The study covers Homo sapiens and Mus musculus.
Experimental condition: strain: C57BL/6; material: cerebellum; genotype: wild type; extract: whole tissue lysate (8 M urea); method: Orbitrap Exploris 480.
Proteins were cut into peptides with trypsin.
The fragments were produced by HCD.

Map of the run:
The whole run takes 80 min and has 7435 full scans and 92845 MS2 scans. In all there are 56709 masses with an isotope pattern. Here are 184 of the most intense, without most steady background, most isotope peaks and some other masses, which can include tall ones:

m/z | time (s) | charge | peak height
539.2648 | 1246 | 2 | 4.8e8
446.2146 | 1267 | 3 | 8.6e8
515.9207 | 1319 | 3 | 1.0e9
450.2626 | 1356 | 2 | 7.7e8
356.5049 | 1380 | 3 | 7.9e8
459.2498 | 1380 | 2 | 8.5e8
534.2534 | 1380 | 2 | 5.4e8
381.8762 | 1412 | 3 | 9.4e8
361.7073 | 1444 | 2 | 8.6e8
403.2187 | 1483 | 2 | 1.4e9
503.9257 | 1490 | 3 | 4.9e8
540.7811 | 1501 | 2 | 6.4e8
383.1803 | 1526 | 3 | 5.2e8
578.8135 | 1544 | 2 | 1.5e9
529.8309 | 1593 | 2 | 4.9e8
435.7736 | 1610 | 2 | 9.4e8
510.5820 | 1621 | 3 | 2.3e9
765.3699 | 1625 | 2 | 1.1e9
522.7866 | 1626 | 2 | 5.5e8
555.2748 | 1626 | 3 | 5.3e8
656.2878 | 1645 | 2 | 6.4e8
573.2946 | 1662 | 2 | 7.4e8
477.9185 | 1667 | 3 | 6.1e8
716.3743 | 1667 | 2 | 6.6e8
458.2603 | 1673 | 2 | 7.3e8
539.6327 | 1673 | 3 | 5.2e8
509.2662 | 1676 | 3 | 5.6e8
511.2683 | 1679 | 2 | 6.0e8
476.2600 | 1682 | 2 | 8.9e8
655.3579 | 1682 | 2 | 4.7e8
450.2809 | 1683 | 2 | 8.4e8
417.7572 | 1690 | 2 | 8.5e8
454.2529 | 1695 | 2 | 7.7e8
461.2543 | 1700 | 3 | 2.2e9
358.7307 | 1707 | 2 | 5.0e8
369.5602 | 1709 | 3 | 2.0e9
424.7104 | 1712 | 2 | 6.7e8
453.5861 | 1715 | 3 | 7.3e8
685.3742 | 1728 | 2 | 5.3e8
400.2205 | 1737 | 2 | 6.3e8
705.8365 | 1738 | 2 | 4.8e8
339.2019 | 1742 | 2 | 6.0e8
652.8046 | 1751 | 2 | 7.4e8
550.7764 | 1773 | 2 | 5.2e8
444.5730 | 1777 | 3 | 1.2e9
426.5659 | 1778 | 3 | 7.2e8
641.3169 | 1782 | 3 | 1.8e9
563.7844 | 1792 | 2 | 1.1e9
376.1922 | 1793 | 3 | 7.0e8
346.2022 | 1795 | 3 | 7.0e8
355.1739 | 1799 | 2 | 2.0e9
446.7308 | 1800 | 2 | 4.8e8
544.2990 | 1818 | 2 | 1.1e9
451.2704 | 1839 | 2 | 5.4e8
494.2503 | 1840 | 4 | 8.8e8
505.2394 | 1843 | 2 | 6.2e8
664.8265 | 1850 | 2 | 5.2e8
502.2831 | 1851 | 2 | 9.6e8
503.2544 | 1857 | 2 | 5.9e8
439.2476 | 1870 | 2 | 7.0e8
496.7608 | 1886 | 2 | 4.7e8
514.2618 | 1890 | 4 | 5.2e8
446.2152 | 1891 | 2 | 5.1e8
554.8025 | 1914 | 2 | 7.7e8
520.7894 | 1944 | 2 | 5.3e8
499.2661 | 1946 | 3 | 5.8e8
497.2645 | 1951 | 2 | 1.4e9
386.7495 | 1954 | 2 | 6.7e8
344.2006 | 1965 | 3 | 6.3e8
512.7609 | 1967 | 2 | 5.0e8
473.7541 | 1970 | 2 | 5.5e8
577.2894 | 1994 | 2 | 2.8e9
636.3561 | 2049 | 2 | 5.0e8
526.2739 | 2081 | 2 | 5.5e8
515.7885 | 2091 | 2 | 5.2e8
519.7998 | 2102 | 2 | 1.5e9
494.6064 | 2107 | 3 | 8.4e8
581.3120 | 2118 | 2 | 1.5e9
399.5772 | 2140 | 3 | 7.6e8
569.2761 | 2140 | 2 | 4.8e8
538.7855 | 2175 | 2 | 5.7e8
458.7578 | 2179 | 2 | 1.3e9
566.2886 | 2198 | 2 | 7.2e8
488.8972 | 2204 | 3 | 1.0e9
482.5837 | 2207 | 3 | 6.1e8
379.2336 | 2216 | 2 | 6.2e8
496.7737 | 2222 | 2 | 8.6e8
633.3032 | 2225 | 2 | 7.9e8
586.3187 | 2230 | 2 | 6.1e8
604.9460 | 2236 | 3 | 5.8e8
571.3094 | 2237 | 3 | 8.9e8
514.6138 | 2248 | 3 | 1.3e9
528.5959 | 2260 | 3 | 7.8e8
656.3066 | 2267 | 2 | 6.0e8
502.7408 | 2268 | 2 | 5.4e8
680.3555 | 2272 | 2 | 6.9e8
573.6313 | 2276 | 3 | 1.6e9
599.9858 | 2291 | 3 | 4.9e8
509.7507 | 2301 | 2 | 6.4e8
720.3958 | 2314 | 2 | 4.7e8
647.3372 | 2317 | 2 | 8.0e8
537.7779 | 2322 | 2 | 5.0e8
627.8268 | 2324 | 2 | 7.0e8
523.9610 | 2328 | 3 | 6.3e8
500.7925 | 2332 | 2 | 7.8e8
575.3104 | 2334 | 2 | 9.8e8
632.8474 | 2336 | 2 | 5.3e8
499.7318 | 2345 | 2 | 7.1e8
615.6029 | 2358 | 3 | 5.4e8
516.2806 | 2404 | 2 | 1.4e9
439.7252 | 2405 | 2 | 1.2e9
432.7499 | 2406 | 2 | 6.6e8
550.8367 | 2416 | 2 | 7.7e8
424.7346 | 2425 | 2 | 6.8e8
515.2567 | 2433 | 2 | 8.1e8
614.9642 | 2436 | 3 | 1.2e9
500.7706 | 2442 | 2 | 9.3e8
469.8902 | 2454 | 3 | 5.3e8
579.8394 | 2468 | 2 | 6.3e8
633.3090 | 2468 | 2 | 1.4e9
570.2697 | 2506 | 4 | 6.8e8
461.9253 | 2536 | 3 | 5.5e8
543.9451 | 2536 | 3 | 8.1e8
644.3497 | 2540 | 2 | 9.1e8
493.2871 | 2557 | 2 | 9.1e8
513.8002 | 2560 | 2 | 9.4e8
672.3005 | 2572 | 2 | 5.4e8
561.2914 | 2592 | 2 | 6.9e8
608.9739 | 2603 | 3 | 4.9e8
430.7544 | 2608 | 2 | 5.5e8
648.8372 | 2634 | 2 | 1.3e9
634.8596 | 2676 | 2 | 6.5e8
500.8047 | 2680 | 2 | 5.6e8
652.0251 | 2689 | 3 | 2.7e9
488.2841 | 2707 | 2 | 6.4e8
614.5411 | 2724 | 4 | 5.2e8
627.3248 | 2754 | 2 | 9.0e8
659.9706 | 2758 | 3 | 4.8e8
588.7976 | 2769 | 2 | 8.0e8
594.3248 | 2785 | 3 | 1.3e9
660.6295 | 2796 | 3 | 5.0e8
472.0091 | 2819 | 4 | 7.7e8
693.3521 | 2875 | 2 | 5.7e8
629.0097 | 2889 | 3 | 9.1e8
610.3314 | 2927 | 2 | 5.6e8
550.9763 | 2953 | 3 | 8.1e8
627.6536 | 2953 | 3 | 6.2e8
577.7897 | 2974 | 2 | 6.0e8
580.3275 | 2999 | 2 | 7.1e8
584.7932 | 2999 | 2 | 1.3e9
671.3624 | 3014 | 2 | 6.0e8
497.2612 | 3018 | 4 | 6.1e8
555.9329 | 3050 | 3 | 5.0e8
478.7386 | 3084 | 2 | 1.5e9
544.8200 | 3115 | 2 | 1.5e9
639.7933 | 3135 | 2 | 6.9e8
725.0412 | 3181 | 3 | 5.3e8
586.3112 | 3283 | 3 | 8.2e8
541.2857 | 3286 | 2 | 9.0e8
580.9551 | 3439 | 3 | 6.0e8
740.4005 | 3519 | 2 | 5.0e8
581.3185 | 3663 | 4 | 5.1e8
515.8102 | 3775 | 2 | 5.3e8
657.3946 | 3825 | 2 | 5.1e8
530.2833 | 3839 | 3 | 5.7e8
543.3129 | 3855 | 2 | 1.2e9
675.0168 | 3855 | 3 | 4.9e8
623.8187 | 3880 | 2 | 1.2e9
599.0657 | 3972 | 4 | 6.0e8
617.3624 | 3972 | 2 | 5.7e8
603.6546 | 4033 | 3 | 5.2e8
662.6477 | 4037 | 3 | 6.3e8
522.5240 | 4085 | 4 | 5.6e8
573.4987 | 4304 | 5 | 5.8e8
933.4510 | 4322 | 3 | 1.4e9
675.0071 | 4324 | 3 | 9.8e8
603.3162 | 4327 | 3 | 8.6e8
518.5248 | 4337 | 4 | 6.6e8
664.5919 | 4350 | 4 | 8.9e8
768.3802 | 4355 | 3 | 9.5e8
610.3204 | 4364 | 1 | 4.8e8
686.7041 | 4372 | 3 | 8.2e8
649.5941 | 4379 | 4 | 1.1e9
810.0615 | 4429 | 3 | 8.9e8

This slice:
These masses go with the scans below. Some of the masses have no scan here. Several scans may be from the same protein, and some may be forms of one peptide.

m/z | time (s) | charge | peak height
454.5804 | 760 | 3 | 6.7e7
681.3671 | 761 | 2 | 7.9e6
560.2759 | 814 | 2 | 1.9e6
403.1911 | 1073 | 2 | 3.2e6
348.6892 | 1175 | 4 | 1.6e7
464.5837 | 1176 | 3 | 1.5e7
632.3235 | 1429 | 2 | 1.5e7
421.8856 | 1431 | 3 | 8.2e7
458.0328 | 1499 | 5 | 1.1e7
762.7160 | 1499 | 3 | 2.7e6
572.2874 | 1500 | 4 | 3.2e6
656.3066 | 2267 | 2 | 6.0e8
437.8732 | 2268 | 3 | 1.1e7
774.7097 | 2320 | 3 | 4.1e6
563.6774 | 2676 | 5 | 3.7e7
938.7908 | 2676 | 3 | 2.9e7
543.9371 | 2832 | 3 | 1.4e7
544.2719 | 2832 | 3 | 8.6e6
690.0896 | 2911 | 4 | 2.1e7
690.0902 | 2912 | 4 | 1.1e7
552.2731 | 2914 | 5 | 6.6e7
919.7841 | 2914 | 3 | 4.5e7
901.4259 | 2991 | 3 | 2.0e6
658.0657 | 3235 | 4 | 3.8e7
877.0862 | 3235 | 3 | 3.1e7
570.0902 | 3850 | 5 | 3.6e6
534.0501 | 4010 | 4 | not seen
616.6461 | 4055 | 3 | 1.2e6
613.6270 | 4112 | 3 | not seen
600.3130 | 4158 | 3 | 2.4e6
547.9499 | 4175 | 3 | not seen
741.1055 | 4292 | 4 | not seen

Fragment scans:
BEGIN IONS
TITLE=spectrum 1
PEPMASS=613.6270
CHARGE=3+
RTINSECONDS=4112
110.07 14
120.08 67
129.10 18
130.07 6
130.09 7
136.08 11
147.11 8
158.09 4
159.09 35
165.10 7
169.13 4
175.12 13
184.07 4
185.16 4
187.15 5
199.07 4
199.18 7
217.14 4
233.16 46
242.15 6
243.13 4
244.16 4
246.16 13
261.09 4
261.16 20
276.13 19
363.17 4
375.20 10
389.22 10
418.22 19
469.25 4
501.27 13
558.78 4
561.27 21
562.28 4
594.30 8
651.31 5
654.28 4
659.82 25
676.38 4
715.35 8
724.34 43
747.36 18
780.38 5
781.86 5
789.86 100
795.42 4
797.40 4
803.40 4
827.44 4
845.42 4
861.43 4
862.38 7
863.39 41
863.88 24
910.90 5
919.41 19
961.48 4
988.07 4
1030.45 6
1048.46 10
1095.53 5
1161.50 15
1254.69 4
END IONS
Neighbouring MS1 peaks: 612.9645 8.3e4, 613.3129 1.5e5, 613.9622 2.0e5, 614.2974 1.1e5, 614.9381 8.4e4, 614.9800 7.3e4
Top candidate: LFMEMADRLAQDGWR
Est. probability: 99%
Protein: Alpha-N-acetylgalactosaminidase (Naga, Q9QWR8)
Annotation: {"120.08": "imm F", "158.09": "y1-NH3", "159.09": "imm W", "175.12": "y1", "233.16": "a2", "261.09": "internal-ME", "261.16": "b2", "418.22": "y3", "501.27": "y8^2+", "558.78": "y9^2+", "594.30": "y10^2+", "651.31": "y11-NH3^2+", "659.82": "y11^2+", "724.34": "y12^2+", "789.86": "y13^2+", "845.42": "y7", "863.39": "y14^2+"}

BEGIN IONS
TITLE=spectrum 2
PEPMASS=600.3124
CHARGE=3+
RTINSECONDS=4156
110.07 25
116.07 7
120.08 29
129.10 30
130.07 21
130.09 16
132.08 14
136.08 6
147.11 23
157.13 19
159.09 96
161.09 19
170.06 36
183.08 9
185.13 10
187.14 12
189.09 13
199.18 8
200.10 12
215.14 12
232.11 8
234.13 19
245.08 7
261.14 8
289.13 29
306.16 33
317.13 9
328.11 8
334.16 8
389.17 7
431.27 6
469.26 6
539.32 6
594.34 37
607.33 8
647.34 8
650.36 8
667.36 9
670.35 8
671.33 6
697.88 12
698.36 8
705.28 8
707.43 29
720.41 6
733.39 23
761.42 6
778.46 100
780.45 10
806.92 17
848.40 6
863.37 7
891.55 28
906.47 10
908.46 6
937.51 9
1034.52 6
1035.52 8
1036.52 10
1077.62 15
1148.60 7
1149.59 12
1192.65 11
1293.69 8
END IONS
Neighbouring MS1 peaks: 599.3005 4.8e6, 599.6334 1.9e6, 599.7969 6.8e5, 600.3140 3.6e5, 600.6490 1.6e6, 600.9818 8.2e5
Top candidate: WFATTDWIAIYQRK
Est. probability: 99%
Protein: cAMP-dependent protein kinase catalytic subunit alpha (Prkaca, P05132) (or a close relative)
Annotation: {"120.08": "imm F", "129.10": "y1-H2O", "130.09": "y1-NH3", "136.08": "imm Y", "147.11": "y1", "157.13": "internal-IA-CO", "159.09": "imm W", "185.13": "internal-IA", "306.16": "a2", "334.16": "b2", "389.17": "internal-ATTD", "431.27": "y3", "539.32": "y8^2+", "594.34": "y4", "647.34": "y10^2+", "697.88": "y11^2+", "707.43": "y5", "733.39": "y12^2+", "761.42": "y6-NH3", "778.46": "y6", "806.92": "y13^2+", "891.55": "y7", "1077.62": "y8", "1192.65": "y9", "1293.69": "y10"}

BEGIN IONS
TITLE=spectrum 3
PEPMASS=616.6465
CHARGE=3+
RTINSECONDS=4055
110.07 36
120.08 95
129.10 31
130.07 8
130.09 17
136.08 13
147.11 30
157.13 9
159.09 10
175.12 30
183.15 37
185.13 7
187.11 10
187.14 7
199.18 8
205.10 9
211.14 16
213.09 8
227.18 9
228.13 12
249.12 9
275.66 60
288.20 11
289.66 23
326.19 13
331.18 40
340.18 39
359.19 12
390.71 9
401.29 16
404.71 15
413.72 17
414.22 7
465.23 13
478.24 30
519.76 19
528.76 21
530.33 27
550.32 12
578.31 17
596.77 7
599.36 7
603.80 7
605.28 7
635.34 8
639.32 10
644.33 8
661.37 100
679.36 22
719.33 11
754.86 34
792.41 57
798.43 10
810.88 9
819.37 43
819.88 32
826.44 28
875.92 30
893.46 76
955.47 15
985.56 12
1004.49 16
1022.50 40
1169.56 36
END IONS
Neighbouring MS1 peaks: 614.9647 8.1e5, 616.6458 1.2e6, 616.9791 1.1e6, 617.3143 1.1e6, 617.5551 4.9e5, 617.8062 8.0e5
Top candidate: HRGNITFETMMEILR
Est. probability: 99%
Protein: Secernin-3 (Scrn3, Q3TMH2)
Annotation: {"110.07": "imm H", "120.08": "imm F", "175.12": "y1", "199.18": "internal-IL-CO", "227.18": "internal-IL", "228.13": "internal-NI", "249.12": "internal-TF", "288.20": "y2", "289.66": "b5^2+", "331.18": "b6-H2O^2+", "340.18": "b6^2+", "401.29": "y3", "404.71": "b7-H2O^2+", "413.72": "b7^2+", "465.23": "b4", "478.24": "b8^2+", "519.76": "b9-H2O^2+", "528.76": "b9^2+", "530.33": "y4", "550.32": "a5", "578.31": "b5", "661.37": "y5", "679.36": "b6", "792.41": "y6", "826.44": "b7", "893.46": "y7", "955.47": "b8", "1004.49": "y8-H2O", "1022.50": "y8", "1169.56": "y9"}

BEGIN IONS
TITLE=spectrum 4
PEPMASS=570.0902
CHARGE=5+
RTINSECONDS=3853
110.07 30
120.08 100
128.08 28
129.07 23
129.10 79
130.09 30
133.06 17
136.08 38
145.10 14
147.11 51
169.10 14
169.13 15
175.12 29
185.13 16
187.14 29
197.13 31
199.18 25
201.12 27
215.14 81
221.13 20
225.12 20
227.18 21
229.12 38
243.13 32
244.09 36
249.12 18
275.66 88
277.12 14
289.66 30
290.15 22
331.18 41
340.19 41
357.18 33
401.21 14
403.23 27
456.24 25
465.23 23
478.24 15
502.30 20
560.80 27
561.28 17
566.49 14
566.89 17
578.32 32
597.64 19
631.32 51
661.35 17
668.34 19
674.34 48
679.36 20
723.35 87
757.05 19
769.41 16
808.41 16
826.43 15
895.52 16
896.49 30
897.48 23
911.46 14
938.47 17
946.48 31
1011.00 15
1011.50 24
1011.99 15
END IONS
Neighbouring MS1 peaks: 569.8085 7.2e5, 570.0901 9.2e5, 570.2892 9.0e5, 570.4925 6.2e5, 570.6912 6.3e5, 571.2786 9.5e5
Relative to scan 3, this peptide measures about 998.50 Da heavier. Shared peaks include scan 3's b4, b5, b5^2+, b6, b6^2+, b7 and b8^2+.
Top candidate: HRGNITFETMMEILRDRPSGINMK
Est. probability: 90%
Protein: Secernin-3 (Scrn3, Q3TMH2)
Annotation: {"110.07": "imm H", "120.08": "imm F", "129.10": "y1-H2O", "130.09": "y1-NH3", "147.11": "y1", "289.66": "b5^2+", "331.18": "b6-H2O^2+", "340.19": "b6^2+", "465.23": "b4", "478.24": "b8^2+", "566.49": "parent-H2O^5+", "578.32": "b5", "597.64": "y15^3+", "631.32": "y16^3+", "661.35": "b6-H2O", "674.34": "y17^3+", "679.36": "b6", "723.35": "y18^3+", "757.05": "y19^3+", "808.41": "b7-H2O", "826.43": "b7", "946.48": "y16^2+", "1011.00": "y17^2+", "1011.50": "y17^2+ iso1"}

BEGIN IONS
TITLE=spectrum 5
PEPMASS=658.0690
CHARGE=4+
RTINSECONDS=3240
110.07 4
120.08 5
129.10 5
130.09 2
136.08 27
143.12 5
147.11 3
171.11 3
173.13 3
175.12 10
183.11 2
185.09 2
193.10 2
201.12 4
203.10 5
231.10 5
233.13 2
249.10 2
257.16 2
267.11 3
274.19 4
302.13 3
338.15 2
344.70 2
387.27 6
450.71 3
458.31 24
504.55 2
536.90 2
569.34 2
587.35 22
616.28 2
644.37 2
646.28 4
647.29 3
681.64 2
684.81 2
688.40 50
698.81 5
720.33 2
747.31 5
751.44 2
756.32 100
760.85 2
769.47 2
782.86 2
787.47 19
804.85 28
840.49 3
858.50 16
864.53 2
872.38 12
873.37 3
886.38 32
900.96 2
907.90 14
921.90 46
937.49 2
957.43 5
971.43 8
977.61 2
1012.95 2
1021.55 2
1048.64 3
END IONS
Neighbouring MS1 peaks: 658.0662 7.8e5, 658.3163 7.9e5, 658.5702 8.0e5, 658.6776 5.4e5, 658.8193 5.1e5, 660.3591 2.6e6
Top candidate: GYFEDRRPSANCDPYAVTEAIVR
Est. probability: 99%
Protein: Glutamine synthetase (Glul, P15105)
Annotation: {"120.08": "imm F", "136.08": "imm Y", "143.12": "internal-AV-CO", "171.11": "internal-AV", "173.13": "internal-VT-CO", "175.12": "y1", "183.11": "internal-VT-H2O", "185.09": "internal-PS", "193.10": "a2", "201.12": "internal-VT", "203.10": "internal-TE-CO", "231.10": "internal-TE", "257.16": "y2-NH3", "274.19": "y2", "302.13": "internal-TEA", "344.70": "y6^2+", "387.27": "y3", "458.31": "y4", "504.55": "b13^3+", "536.90": "b14^3+", "569.34": "y5-H2O", "587.35": "y5", "681.64": "b18^3+", "688.40": "y6", "698.81": "b12^2+", "747.31": "b13-H2O^2+", "756.32": "b13^2+", "787.47": "y7", "804.85": "b14^2+", "840.49": "y8-H2O", "858.50": "y8", "886.38": "b15^2+", "921.90": "b16^2+", "971.43": "b17^2+", "1012.95": "b18-H2O^2+"}

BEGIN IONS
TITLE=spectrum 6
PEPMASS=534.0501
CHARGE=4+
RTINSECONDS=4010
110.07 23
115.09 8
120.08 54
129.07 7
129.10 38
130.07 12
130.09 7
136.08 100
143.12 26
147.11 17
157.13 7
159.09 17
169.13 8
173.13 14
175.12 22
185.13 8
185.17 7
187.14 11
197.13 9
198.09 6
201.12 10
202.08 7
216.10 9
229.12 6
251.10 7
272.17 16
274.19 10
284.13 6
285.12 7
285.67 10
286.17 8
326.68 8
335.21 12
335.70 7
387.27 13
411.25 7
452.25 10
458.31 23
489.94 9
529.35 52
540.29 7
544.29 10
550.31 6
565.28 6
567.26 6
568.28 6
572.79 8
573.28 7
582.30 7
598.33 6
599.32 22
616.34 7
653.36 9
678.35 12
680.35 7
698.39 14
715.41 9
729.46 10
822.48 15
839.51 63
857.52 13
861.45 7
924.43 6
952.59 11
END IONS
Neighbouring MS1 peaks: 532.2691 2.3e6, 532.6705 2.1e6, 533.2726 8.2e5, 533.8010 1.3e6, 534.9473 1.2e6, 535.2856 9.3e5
Top candidate: (pyro)-QYKPVVYSNTIQSLAAIVR
Est. probability: 90%
Protein: Guanine nucleotide-binding protein G(o) subunit alpha (Gnao1, P18872)
Annotation: {"136.08": "imm Y", "157.13": "internal-LA-CO", "169.13": "internal-PV-CO", "173.13": "internal-SL-CO", "175.12": "y1", "185.13": "internal-LA", "197.13": "internal-PV", "198.09": "internal-NT-H2O", "201.12": "internal-SL", "202.08": "internal-SN", "216.10": "internal-NT", "251.10": "internal-YS", "274.19": "y2", "387.27": "y3", "458.31": "y4", "529.35": "y5", "573.28": "b10-H2O^2+", "599.32": "b5", "698.39": "b6", "729.46": "y7", "839.51": "y8-H2O", "857.52": "y8", "861.45": "b7", "952.59": "y9-H2O"}

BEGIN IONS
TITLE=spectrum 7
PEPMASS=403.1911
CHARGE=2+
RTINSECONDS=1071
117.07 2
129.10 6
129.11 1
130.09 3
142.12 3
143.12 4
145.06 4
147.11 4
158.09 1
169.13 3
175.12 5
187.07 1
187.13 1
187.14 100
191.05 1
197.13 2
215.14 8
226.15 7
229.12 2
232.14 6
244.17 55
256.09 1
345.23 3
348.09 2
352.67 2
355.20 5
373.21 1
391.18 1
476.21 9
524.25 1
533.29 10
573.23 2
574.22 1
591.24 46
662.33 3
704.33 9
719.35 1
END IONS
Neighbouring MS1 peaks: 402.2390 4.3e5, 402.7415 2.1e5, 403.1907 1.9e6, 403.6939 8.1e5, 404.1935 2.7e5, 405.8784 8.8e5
Top candidate: TLDCEPK
Est. probability: 99%
Protein: Glutamine synthetase (Glul, P15105)
Annotation: {"129.10": "y1-H2O", "130.09": "y1-NH3", "147.11": "y1", "187.14": "a2", "197.13": "b2-H2O", "215.14": "b2", "226.15": "y2-H2O", "244.17": "y2", "348.09": "internal-DCE", "352.67": "y6^2+", "355.20": "y3-H2O", "373.21": "y3", "573.23": "y5-H2O", "574.22": "y5-NH3", "591.24": "y5", "704.33": "y6"}

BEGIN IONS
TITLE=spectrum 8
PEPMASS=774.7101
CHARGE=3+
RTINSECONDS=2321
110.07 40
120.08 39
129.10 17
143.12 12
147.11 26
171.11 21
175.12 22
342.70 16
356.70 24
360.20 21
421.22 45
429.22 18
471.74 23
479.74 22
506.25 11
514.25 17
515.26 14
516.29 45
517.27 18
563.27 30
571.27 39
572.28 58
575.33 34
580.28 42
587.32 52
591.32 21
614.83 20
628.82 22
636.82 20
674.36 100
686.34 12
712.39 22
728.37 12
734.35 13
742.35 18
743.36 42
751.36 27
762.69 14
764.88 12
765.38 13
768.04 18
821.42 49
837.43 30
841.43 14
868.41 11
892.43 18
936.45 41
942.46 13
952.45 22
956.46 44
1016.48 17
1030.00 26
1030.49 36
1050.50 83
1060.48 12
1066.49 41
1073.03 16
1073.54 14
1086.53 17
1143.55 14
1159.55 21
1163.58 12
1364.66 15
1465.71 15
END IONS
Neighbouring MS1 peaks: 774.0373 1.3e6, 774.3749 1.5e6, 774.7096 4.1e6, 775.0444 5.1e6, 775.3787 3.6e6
Top candidate: unidentified

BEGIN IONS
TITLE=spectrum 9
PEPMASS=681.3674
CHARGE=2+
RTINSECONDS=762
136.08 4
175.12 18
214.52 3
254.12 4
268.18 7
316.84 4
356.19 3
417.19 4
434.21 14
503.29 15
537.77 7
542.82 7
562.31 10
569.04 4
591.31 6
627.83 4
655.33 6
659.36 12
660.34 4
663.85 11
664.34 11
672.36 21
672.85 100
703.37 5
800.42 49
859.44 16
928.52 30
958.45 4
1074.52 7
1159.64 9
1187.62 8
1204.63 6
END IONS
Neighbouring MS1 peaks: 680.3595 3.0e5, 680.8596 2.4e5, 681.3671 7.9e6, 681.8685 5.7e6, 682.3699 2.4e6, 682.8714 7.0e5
Top candidate: YNRKPAETNLR
Est. probability: 99%
Protein: Glutamine synthetase (Glul, P15105)
Annotation: {"136.08": "imm Y", "175.12": "y1", "417.19": "b3-NH3", "434.21": "b3", "503.29": "y4", "537.77": "b9^2+", "542.82": "y9^2+", "562.31": "b4", "591.31": "y10-NH3^2+", "659.36": "b5", "672.36": "parent-H2O^2+", "672.85": "parent-NH3^2+", "703.37": "y6", "800.42": "y7", "859.44": "b7", "928.52": "y8", "1074.52": "b9", "1187.62": "b10"}

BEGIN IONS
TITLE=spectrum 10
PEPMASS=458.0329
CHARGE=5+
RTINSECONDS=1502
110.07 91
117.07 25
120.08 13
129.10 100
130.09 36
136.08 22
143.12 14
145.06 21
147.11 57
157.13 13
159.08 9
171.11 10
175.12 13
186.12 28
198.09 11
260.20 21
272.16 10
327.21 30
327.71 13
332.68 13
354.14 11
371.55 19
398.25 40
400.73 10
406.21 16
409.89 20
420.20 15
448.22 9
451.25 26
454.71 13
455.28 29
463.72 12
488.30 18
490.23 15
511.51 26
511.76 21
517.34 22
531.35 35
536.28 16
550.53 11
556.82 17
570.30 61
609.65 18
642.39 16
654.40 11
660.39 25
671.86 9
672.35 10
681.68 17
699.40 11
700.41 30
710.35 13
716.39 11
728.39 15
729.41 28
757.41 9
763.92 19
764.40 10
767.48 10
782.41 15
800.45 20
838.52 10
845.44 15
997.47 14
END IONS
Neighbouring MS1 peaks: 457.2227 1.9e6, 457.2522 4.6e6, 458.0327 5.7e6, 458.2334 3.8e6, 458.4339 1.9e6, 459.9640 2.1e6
Top candidate: SGVTDHYALDDHHALHLTRK
Est. probability: 99%
Protein: Methylcrotonoyl-CoA carboxylase beta chain, mitochondrial (Mccc2, Q3ULD5)
Annotation: {"110.07": "imm H", "117.07": "a2", "129.10": "y1-H2O", "130.09": "y1-NH3", "136.08": "imm Y", "145.06": "b2", "147.11": "y1", "327.71": "y5^2+", "354.14": "internal-TDH", "371.55": "y9^3+", "409.89": "y10^3+", "463.72": "b9-H2O^2+", "488.30": "y8^2+", "517.34": "y4", "556.82": "y9^2+", "609.65": "y15^3+", "654.40": "y5", "671.86": "y11^2+", "672.35": "y11^2+ iso1", "681.68": "y17^3+", "728.39": "y12^2+", "763.92": "y13^2+", "767.48": "y6", "838.52": "y7", "845.44": "y14^2+"}

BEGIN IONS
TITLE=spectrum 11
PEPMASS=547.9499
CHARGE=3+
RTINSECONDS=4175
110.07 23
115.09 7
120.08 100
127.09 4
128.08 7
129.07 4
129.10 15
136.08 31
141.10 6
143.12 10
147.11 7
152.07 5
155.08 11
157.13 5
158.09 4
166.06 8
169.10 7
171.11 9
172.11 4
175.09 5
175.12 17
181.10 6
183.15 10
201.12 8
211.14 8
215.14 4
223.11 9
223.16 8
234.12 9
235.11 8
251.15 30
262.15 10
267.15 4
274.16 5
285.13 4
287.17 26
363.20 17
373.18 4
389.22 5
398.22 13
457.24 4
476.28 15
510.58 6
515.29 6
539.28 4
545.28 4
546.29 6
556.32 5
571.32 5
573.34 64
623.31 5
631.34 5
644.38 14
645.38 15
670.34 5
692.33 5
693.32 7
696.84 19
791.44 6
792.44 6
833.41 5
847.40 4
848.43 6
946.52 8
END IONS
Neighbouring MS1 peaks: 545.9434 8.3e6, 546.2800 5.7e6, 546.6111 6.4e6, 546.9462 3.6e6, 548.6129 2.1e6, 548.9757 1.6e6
Top candidate: no peptide assigned

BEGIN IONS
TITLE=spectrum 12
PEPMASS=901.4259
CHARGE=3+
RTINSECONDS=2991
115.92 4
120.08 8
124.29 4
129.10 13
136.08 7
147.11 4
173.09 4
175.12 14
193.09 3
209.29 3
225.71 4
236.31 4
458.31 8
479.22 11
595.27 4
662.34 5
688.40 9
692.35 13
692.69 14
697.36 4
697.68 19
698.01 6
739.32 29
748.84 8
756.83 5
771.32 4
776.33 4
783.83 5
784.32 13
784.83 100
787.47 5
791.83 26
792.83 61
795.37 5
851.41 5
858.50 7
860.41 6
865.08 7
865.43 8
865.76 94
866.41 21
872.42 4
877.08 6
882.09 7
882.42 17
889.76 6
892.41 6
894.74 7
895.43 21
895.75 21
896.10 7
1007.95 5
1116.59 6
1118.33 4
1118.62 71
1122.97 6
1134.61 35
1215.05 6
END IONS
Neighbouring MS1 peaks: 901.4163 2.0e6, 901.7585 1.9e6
Top candidate: GYFEDRRP(ox)SANC(cam)DPYAVTEAIVR
Est. probability: 20%
Also possible: GYFEDRRPSANC(cam)DP(ox)YAVTEAIVR 10%
Positional isomers that this scan does not fully resolve.
Protein: Glutamine synthetase (Glul, P15105), if the peptide is right
Annotation, taking the likeliest candidate: {"120.08": "imm F", "136.08": "imm Y", "175.12": "y1", "193.09": "a2", "458.31": "y4", "688.40": "y6", "783.83": "b13-H2O^2+", "784.32": "b13-NH3^2+", "787.47": "y7", "792.83": "b13^2+", "858.50": "y8", "882.42": "y22^3+", "895.43": "parent-H2O^3+", "895.75": "parent-NH3^3+", "1007.95": "b17^2+", "1118.62": "y10", "1122.97": "b19^2+", "1215.05": "b21^2+"}

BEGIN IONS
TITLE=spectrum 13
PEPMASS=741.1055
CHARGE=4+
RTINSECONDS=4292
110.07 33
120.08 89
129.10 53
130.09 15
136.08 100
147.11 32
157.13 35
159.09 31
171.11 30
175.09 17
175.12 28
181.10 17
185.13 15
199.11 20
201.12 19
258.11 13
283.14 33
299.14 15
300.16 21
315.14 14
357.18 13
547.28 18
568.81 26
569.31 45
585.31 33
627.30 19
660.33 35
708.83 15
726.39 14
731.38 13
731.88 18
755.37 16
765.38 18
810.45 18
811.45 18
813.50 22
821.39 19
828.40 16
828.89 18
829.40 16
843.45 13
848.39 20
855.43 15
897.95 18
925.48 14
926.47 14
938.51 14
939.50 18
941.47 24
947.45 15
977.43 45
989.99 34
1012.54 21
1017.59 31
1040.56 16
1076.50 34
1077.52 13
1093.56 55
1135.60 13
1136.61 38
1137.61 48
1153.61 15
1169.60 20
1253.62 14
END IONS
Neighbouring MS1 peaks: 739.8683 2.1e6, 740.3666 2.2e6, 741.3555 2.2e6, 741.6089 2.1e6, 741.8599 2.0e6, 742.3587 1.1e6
Top candidate: NSDRLFDEVQEVIYC(cam)PAAVHNDLEK
Est. probability: 90%
Protein: Secernin-3 (Scrn3, Q3TMH2)
Annotation: {"110.07": "imm H", "120.08": "imm F", "129.10": "y1-H2O", "130.09": "y1-NH3", "136.08": "imm Y", "147.11": "y1", "357.18": "internal-EVQ", "547.28": "y10^2+", "627.30": "y11^2+", "708.83": "y12^2+", "755.37": "y6", "765.38": "y13^2+", "848.39": "b7", "925.48": "y8", "977.43": "b8", "1076.50": "b9", "1093.56": "y10", "1253.62": "y11"}

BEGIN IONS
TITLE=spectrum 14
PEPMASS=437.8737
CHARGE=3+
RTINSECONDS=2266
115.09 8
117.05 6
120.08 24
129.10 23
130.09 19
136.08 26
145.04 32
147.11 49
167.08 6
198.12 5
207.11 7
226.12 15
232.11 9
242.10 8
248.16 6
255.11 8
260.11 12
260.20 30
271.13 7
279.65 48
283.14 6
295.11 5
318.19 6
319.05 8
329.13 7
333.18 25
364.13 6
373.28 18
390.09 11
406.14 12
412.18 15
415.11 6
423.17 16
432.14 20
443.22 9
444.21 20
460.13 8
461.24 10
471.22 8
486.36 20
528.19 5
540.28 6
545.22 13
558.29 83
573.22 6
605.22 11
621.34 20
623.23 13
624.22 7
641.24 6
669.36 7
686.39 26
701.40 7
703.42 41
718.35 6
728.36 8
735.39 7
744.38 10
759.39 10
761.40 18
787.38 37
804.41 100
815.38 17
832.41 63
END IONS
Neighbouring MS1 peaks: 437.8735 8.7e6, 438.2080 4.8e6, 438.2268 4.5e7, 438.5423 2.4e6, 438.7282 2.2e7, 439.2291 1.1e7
Top candidate: QMYMSLPQGEK
Est. probability: 99%
Protein: Glutamine synthetase (Glul, P15105)
Annotation: {"129.10": "y1-H2O", "130.09": "y1-NH3", "136.08": "imm Y", "147.11": "y1", "232.11": "a2", "242.10": "b2-H2O", "260.11": "b2", "271.13": "y5-NH3^2+", "279.65": "y5^2+", "283.14": "internal-PQG", "333.18": "y3", "406.14": "b3-NH3", "412.18": "internal-PQGE", "423.17": "b3", "443.22": "y4-H2O", "444.21": "y4-NH3", "461.24": "y4", "540.28": "y5-H2O", "558.29": "y5", "623.23": "b5-H2O", "641.24": "b5"}

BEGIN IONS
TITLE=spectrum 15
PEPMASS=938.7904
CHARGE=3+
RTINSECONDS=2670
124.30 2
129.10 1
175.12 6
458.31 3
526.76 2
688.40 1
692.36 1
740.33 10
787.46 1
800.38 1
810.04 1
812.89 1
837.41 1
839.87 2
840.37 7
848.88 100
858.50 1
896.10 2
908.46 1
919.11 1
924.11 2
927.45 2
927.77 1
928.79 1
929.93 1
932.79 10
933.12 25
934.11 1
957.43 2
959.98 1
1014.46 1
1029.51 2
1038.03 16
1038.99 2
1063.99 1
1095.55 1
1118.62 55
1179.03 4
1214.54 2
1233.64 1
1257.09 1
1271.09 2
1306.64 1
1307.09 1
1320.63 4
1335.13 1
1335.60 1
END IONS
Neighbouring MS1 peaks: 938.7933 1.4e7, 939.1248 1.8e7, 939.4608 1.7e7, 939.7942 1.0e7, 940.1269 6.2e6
Compared with scan 5, this peptide measures about 185.10 Da heavier. The peaks in common include scan 5's y1, y4, y6, y7 and y8. Shifted by that mass, divided by the ion's charge: scan 5's b13^2+ to 848.88 (b14^2+ here), b16^2+ to 1014.46 (b17^2+ here), b17^2+ to 1063.99 (b18^2+ here).
Top candidate: KGYFEDRRPSANC(cam)DPYAVTEAIVR
Est. probability: 99%
Protein: Glutamine synthetase (Glul, P15105)
Annotation: {"175.12": "y1", "458.31": "y4", "526.76": "b8^2+", "688.40": "y6", "740.33": "b6", "787.46": "y7", "839.87": "b14-H2O^2+", "840.37": "b14-NH3^2+", "848.88": "b14^2+", "858.50": "y8", "932.79": "parent-H2O^3+", "933.12": "parent-NH3^3+", "959.98": "y17^2+", "1014.46": "b17^2+", "1029.51": "y18-NH3^2+", "1038.03": "y18^2+", "1063.99": "b18^2+", "1095.55": "y19^2+", "1118.62": "y10", "1179.03": "b20^2+", "1214.54": "b21^2+", "1233.64": "y11", "1271.09": "b22^2+", "1320.63": "b23^2+", "1335.13": "y23-NH3^2+"}

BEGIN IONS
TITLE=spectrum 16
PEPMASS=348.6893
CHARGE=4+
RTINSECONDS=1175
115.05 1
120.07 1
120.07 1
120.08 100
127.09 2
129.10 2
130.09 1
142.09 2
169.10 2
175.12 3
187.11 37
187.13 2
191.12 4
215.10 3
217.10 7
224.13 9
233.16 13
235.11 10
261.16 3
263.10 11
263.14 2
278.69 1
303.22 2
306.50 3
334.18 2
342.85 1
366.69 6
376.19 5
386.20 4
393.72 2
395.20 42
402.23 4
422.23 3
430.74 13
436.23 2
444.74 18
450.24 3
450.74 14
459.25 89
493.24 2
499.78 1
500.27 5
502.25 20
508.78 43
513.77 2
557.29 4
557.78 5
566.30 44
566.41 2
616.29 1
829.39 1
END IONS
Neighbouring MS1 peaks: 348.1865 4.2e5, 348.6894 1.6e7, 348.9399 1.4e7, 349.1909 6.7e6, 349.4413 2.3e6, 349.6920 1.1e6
Top candidate: LFDVGGQRSERK
Est. probability: 99%
Protein: Guanine nucleotide-binding protein G(o) subunit alpha (Gnao1, P18872)
Annotation: {"115.05": "internal-GG", "120.08": "imm F", "129.10": "y1-H2O", "130.09": "y1-NH3", "187.11": "internal-DV-CO", "215.10": "internal-DV", "233.16": "a2", "235.11": "internal-FD-CO", "261.16": "b2", "263.10": "internal-FD", "303.22": "y2", "306.50": "y8^3+", "376.19": "b3", "393.72": "y6-NH3^2+", "402.23": "y6^2+", "422.23": "y7-NH3^2+", "430.74": "y7^2+", "450.24": "y8-H2O^2+", "450.74": "y8-NH3^2+", "459.25": "y8^2+", "499.78": "y9-H2O^2+", "500.27": "y9-NH3^2+", "508.78": "y9^2+", "557.29": "y10-H2O^2+", "557.78": "y10-NH3^2+", "566.30": "y10^2+"}

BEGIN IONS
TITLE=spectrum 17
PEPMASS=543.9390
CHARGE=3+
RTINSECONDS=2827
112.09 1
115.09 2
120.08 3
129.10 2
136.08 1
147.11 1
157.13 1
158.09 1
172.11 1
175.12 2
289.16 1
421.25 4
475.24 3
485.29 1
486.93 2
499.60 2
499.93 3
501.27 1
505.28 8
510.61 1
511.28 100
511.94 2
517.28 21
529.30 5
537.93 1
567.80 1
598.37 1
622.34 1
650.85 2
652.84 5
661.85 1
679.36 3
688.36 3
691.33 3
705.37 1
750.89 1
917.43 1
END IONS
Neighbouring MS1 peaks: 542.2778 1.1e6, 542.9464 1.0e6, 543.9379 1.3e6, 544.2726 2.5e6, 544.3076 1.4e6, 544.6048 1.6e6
Top candidate: no reliable match

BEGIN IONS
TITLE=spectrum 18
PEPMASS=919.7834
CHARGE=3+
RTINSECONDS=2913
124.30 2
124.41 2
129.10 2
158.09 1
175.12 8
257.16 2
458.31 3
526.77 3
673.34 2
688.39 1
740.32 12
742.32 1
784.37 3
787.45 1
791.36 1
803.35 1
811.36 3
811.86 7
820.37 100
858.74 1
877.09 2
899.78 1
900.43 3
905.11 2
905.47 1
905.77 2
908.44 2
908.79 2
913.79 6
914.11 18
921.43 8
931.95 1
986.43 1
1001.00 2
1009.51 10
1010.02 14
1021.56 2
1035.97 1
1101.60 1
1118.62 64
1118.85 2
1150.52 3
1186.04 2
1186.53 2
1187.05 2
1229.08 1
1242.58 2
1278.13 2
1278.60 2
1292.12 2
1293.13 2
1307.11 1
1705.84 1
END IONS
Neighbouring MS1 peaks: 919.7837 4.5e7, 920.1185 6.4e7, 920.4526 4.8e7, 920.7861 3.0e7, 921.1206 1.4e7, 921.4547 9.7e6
Against scan 15, the neutral mass is about 57.02 Da lighter. Recurring here: scan 15's b6, b8^2+, y1, y4, y6, y7 and y10. Shifted by that mass, divided by the ion's charge: that scan's b14^2+ to 820.37, b20^2+ to 1150.52, b21^2+ to 1186.04, b22^2+ to 1242.58, b23^2+ to 1292.12.
Top candidate: KGYFEDRRPSANCDPYAVTEAIVR
Est. probability: 90%
Protein: Glutamine synthetase (Glul, P15105)
Annotation: {"158.09": "y1-NH3", "175.12": "y1", "257.16": "y2-NH3", "458.31": "y4", "526.77": "b8^2+", "688.39": "y6", "740.32": "b6", "787.45": "y7", "811.36": "b14-H2O^2+", "811.86": "b14-NH3^2+", "820.37": "b14^2+", "877.09": "y23^3+", "913.79": "parent-H2O^3+", "914.11": "parent-NH3^3+", "1001.00": "y18-NH3^2+", "1009.51": "y18^2+", "1010.02": "y18^2+ iso1", "1021.56": "y9", "1101.60": "y10-NH3", "1118.62": "y10", "1150.52": "b20^2+", "1186.04": "b21^2+", "1242.58": "b22^2+", "1292.12": "b23^2+", "1705.84": "y16"}

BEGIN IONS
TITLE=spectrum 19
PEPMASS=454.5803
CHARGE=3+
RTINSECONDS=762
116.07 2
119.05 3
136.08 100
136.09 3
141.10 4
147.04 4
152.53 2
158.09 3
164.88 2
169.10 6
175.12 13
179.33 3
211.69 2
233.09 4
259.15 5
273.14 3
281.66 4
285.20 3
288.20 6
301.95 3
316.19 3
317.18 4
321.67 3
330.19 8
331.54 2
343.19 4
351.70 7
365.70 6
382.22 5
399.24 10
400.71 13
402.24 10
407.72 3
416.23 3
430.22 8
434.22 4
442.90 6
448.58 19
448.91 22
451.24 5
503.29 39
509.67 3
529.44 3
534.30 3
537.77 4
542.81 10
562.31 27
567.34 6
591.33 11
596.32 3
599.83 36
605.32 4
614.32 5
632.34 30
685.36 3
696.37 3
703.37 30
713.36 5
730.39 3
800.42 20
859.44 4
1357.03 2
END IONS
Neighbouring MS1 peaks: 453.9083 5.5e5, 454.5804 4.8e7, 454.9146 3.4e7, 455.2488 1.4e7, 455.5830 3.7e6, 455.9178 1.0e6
Same neutral mass as scan 9, in a different charge state and at about the same time. The peaks in common include scan 9's b4, b7, b9^2+, y1, y4, y6, y7 and y9^2+.
Top candidate: YNRKPAETNLR
Est. probability: 99%
Protein: Glutamine synthetase (Glul, P15105)
Annotation: {"136.08": "imm Y", "141.10": "internal-PA-CO", "158.09": "y1-NH3", "169.10": "internal-PA", "175.12": "y1", "273.14": "b4-NH3^2+", "281.66": "b4^2+", "285.20": "internal-RK", "288.20": "y2", "321.67": "b5-NH3^2+", "330.19": "b5^2+", "365.70": "b6^2+", "399.24": "internal-NRK", "400.71": "y7^2+", "402.24": "y3", "430.22": "b7^2+", "434.22": "b3", "448.58": "parent-H2O^3+", "448.91": "parent-NH3^3+", "503.29": "y4", "534.30": "y9-NH3^2+", "537.77": "b9^2+", "542.81": "y9^2+", "562.31": "b4", "591.33": "y10-NH3^2+", "599.83": "y10^2+", "614.32": "y5-H2O", "632.34": "y5", "685.36": "y6-H2O", "703.37": "y6", "713.36": "b6-NH3", "730.39": "b6", "800.42": "y7", "859.44": "b7"}

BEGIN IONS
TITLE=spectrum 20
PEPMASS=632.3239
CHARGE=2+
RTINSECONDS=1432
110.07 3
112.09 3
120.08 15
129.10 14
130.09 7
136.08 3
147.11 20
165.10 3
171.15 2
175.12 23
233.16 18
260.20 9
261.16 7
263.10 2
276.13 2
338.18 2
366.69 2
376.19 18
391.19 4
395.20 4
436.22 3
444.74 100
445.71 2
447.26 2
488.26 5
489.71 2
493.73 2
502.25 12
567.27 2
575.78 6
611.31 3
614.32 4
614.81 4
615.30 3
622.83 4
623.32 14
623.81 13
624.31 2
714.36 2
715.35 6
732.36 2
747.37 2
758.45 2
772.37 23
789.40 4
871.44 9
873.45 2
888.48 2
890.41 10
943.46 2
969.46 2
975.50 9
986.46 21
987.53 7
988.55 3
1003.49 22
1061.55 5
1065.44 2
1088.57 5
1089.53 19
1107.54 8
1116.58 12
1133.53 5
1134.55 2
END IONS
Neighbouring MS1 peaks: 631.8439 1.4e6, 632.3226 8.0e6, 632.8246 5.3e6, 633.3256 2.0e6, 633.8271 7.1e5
Relative to scan 16, the neutral mass is about 128.09 Da lighter. The peaks in common include scan 16's b2 and b3. Shifted by that mass, divided by the ion's charge: that scan's y2 to 175.12 (y1 here), y6^2+ to 338.18 (y5^2+ here), y7^2+ to 366.69 (y6^2+ here), y8^2+ to 395.20 (y7^2+ here), y9^2+ to 444.74 (y8^2+ here).
Top candidate: LFDVGGQRSER
Est. probability: 99%
Protein: Guanine nucleotide-binding protein G(o) subunit alpha (Gnao1, P18872)
Annotation: {"112.09": "imm R-NH3", "120.08": "imm F", "175.12": "y1", "233.16": "a2", "261.16": "b2", "263.10": "internal-FD", "338.18": "y5^2+", "366.69": "y6^2+", "376.19": "b3", "391.19": "y3", "395.20": "y7^2+", "436.22": "y8-NH3^2+", "444.74": "y8^2+", "493.73": "y9-NH3^2+", "502.25": "y9^2+", "567.27": "y10-NH3^2+", "575.78": "y10^2+", "623.32": "parent-H2O^2+", "623.81": "parent-NH3^2+", "714.36": "y6-H2O", "715.35": "y6-NH3", "732.36": "y6", "772.37": "y7-NH3", "789.40": "y7", "871.44": "y8-NH3", "873.45": "b8", "943.46": "b9-NH3", "986.46": "y9-NH3", "1003.49": "y9", "1089.53": "b10", "1133.53": "y10-NH3"}

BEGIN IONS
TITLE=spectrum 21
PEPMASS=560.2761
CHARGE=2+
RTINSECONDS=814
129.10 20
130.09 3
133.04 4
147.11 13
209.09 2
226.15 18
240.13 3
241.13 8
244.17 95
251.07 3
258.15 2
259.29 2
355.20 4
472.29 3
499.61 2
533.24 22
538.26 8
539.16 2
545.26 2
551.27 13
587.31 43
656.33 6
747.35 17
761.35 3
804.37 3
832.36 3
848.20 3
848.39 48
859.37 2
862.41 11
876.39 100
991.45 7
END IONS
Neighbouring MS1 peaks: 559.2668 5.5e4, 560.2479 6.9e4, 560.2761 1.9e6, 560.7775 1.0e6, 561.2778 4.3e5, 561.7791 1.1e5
Top candidate: TRTLDC(cam)EPK
Est. probability: 99%
Protein: Glutamine synthetase (Glul, P15105)
Annotation: {"129.10": "y1-H2O", "130.09": "y1-NH3", "133.04": "imm C(cam)", "147.11": "y1", "226.15": "y2-H2O", "241.13": "b2-NH3", "244.17": "y2", "355.20": "y3-H2O", "472.29": "b4", "533.24": "y4", "551.27": "parent-H2O^2+", "587.31": "b5", "747.35": "b6", "761.35": "y6", "848.39": "a7", "859.37": "b7-NH3", "862.41": "y7", "876.39": "b7"}

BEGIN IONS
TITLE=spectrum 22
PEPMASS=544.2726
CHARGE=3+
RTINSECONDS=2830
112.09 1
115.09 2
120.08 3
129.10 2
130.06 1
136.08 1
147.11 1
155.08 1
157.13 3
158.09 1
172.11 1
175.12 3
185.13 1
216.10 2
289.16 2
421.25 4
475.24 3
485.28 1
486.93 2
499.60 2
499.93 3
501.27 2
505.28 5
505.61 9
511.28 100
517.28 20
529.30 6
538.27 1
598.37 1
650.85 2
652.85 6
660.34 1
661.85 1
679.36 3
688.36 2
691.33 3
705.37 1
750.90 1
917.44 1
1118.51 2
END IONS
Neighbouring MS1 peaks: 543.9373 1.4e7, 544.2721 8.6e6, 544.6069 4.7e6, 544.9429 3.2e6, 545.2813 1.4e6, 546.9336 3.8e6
Top candidate: unknown

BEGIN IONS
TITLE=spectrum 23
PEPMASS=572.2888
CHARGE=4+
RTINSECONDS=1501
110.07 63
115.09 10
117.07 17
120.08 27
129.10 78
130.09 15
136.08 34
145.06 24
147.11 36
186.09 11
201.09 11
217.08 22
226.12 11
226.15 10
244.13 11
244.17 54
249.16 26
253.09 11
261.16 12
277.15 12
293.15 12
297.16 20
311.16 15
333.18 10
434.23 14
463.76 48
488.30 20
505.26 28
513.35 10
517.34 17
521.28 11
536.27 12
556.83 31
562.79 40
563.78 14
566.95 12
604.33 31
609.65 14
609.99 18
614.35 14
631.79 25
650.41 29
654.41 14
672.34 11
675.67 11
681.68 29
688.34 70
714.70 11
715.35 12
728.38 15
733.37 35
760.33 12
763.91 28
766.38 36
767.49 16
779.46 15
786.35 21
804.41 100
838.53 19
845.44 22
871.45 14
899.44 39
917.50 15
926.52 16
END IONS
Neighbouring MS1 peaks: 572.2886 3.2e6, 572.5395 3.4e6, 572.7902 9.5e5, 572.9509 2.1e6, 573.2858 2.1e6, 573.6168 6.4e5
The same neutral mass as scan 10, at another charge and at about the same time. The peaks in common include scan 10's y6, y7, y8^2+, y9^2+, y13^2+, y14^2+, y15^3+ and y17^3+.
Top candidate: SGVTDHYALDDHHALHLTRK
Est. probability: 99%
Protein: Methylcrotonoyl-CoA carboxylase beta chain, mitochondrial (Mccc2, Q3ULD5)
Annotation: {"110.07": "imm H", "117.07": "a2", "129.10": "y1-H2O", "130.09": "y1-NH3", "136.08": "imm Y", "145.06": "b2", "147.11": "y1", "226.12": "b3-H2O", "244.13": "b3", "488.30": "y8^2+", "517.34": "y4", "556.83": "y9^2+", "609.65": "y15^3+", "609.99": "y15^3+ iso1", "614.35": "y10^2+", "654.41": "y5", "681.68": "y17^3+", "714.70": "y18^3+", "760.33": "b7", "763.91": "y13^2+", "767.49": "y6", "838.53": "y7", "845.44": "y14^2+"}

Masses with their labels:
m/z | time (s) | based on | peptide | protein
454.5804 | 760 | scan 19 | YNRKPAETNLR | Glul
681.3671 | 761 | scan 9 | YNRKPAETNLR | Glul
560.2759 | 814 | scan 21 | TRTLDC(cam)EPK | Glul
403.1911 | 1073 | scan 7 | TLDCEPK | Glul
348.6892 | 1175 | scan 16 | LFDVGGQRSERK | Gnao1
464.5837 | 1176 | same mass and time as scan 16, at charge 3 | LFDVGGQRSERK | Gnao1
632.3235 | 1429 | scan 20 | LFDVGGQRSER | Gnao1
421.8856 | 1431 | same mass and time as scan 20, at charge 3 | LFDVGGQRSER | Gnao1
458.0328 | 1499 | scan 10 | SGVTDHYALDDHHALHLTRK | Mccc2
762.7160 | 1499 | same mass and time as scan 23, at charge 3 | SGVTDHYALDDHHALHLTRK | Mccc2
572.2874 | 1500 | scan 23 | SGVTDHYALDDHHALHLTRK | Mccc2
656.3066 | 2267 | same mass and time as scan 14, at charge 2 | QMYMSLPQGEK | Glul
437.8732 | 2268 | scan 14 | QMYMSLPQGEK | Glul
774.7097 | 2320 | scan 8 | unknown | -
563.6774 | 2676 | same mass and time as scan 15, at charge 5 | KGYFEDRRPSANC(cam)DPYAVTEAIVR | Glul
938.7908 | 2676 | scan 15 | KGYFEDRRPSANC(cam)DPYAVTEAIVR | Glul
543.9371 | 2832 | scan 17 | unknown | -
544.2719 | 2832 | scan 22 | unknown | -
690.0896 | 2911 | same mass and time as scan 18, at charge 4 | KGYFEDRRPSANCDPYAVTEAIVR | Glul
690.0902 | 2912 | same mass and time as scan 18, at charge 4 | KGYFEDRRPSANCDPYAVTEAIVR | Glul
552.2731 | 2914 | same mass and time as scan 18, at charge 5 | KGYFEDRRPSANCDPYAVTEAIVR | Glul
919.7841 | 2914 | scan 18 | KGYFEDRRPSANCDPYAVTEAIVR | Glul
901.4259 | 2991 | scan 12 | GYFEDRRP(ox)SANC(cam)DPYAVTEAIVR (only a guess) | Glul, if the peptide is right
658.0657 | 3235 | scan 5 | GYFEDRRPSANCDPYAVTEAIVR | Glul
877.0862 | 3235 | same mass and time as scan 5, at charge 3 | GYFEDRRPSANCDPYAVTEAIVR | Glul
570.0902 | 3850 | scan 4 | HRGNITFETMMEILRDRPSGINMK | Scrn3
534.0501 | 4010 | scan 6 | (pyro)-QYKPVVYSNTIQSLAAIVR | Gnao1
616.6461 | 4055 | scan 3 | HRGNITFETMMEILR | Scrn3
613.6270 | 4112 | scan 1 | LFMEMADRLAQDGWR | Naga
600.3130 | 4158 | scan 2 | WFATTDWIAIYQRK | Prkaca (or a close relative)
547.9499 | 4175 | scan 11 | unknown | -
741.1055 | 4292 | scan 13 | NSDRLFDEVQEVIYC(cam)PAAVHNDLEK | Scrn3

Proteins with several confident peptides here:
- Scans 3, 4 and 13: 3 peptides of Secernin-3 (Scrn3, Q3TMH2). These scans cover residues 26-50 and 248-271 of its 418 residues.
- Scans 5, 7, 9, 14, 15, 18, 19 and 21: 6 peptides of Glutamine synthetase (Glul, P15105). These scans cover residues 15-25, 44-52, 104-114 and 334-357 of its 373 residues. Scan 12 may belong here too.
- Scans 6, 16 and 20: 3 peptides of Guanine nucleotide-binding protein G(o) subunit alpha (Gnao1, P18872). These scans cover residues 68-86 and 199-210 of its 354 residues.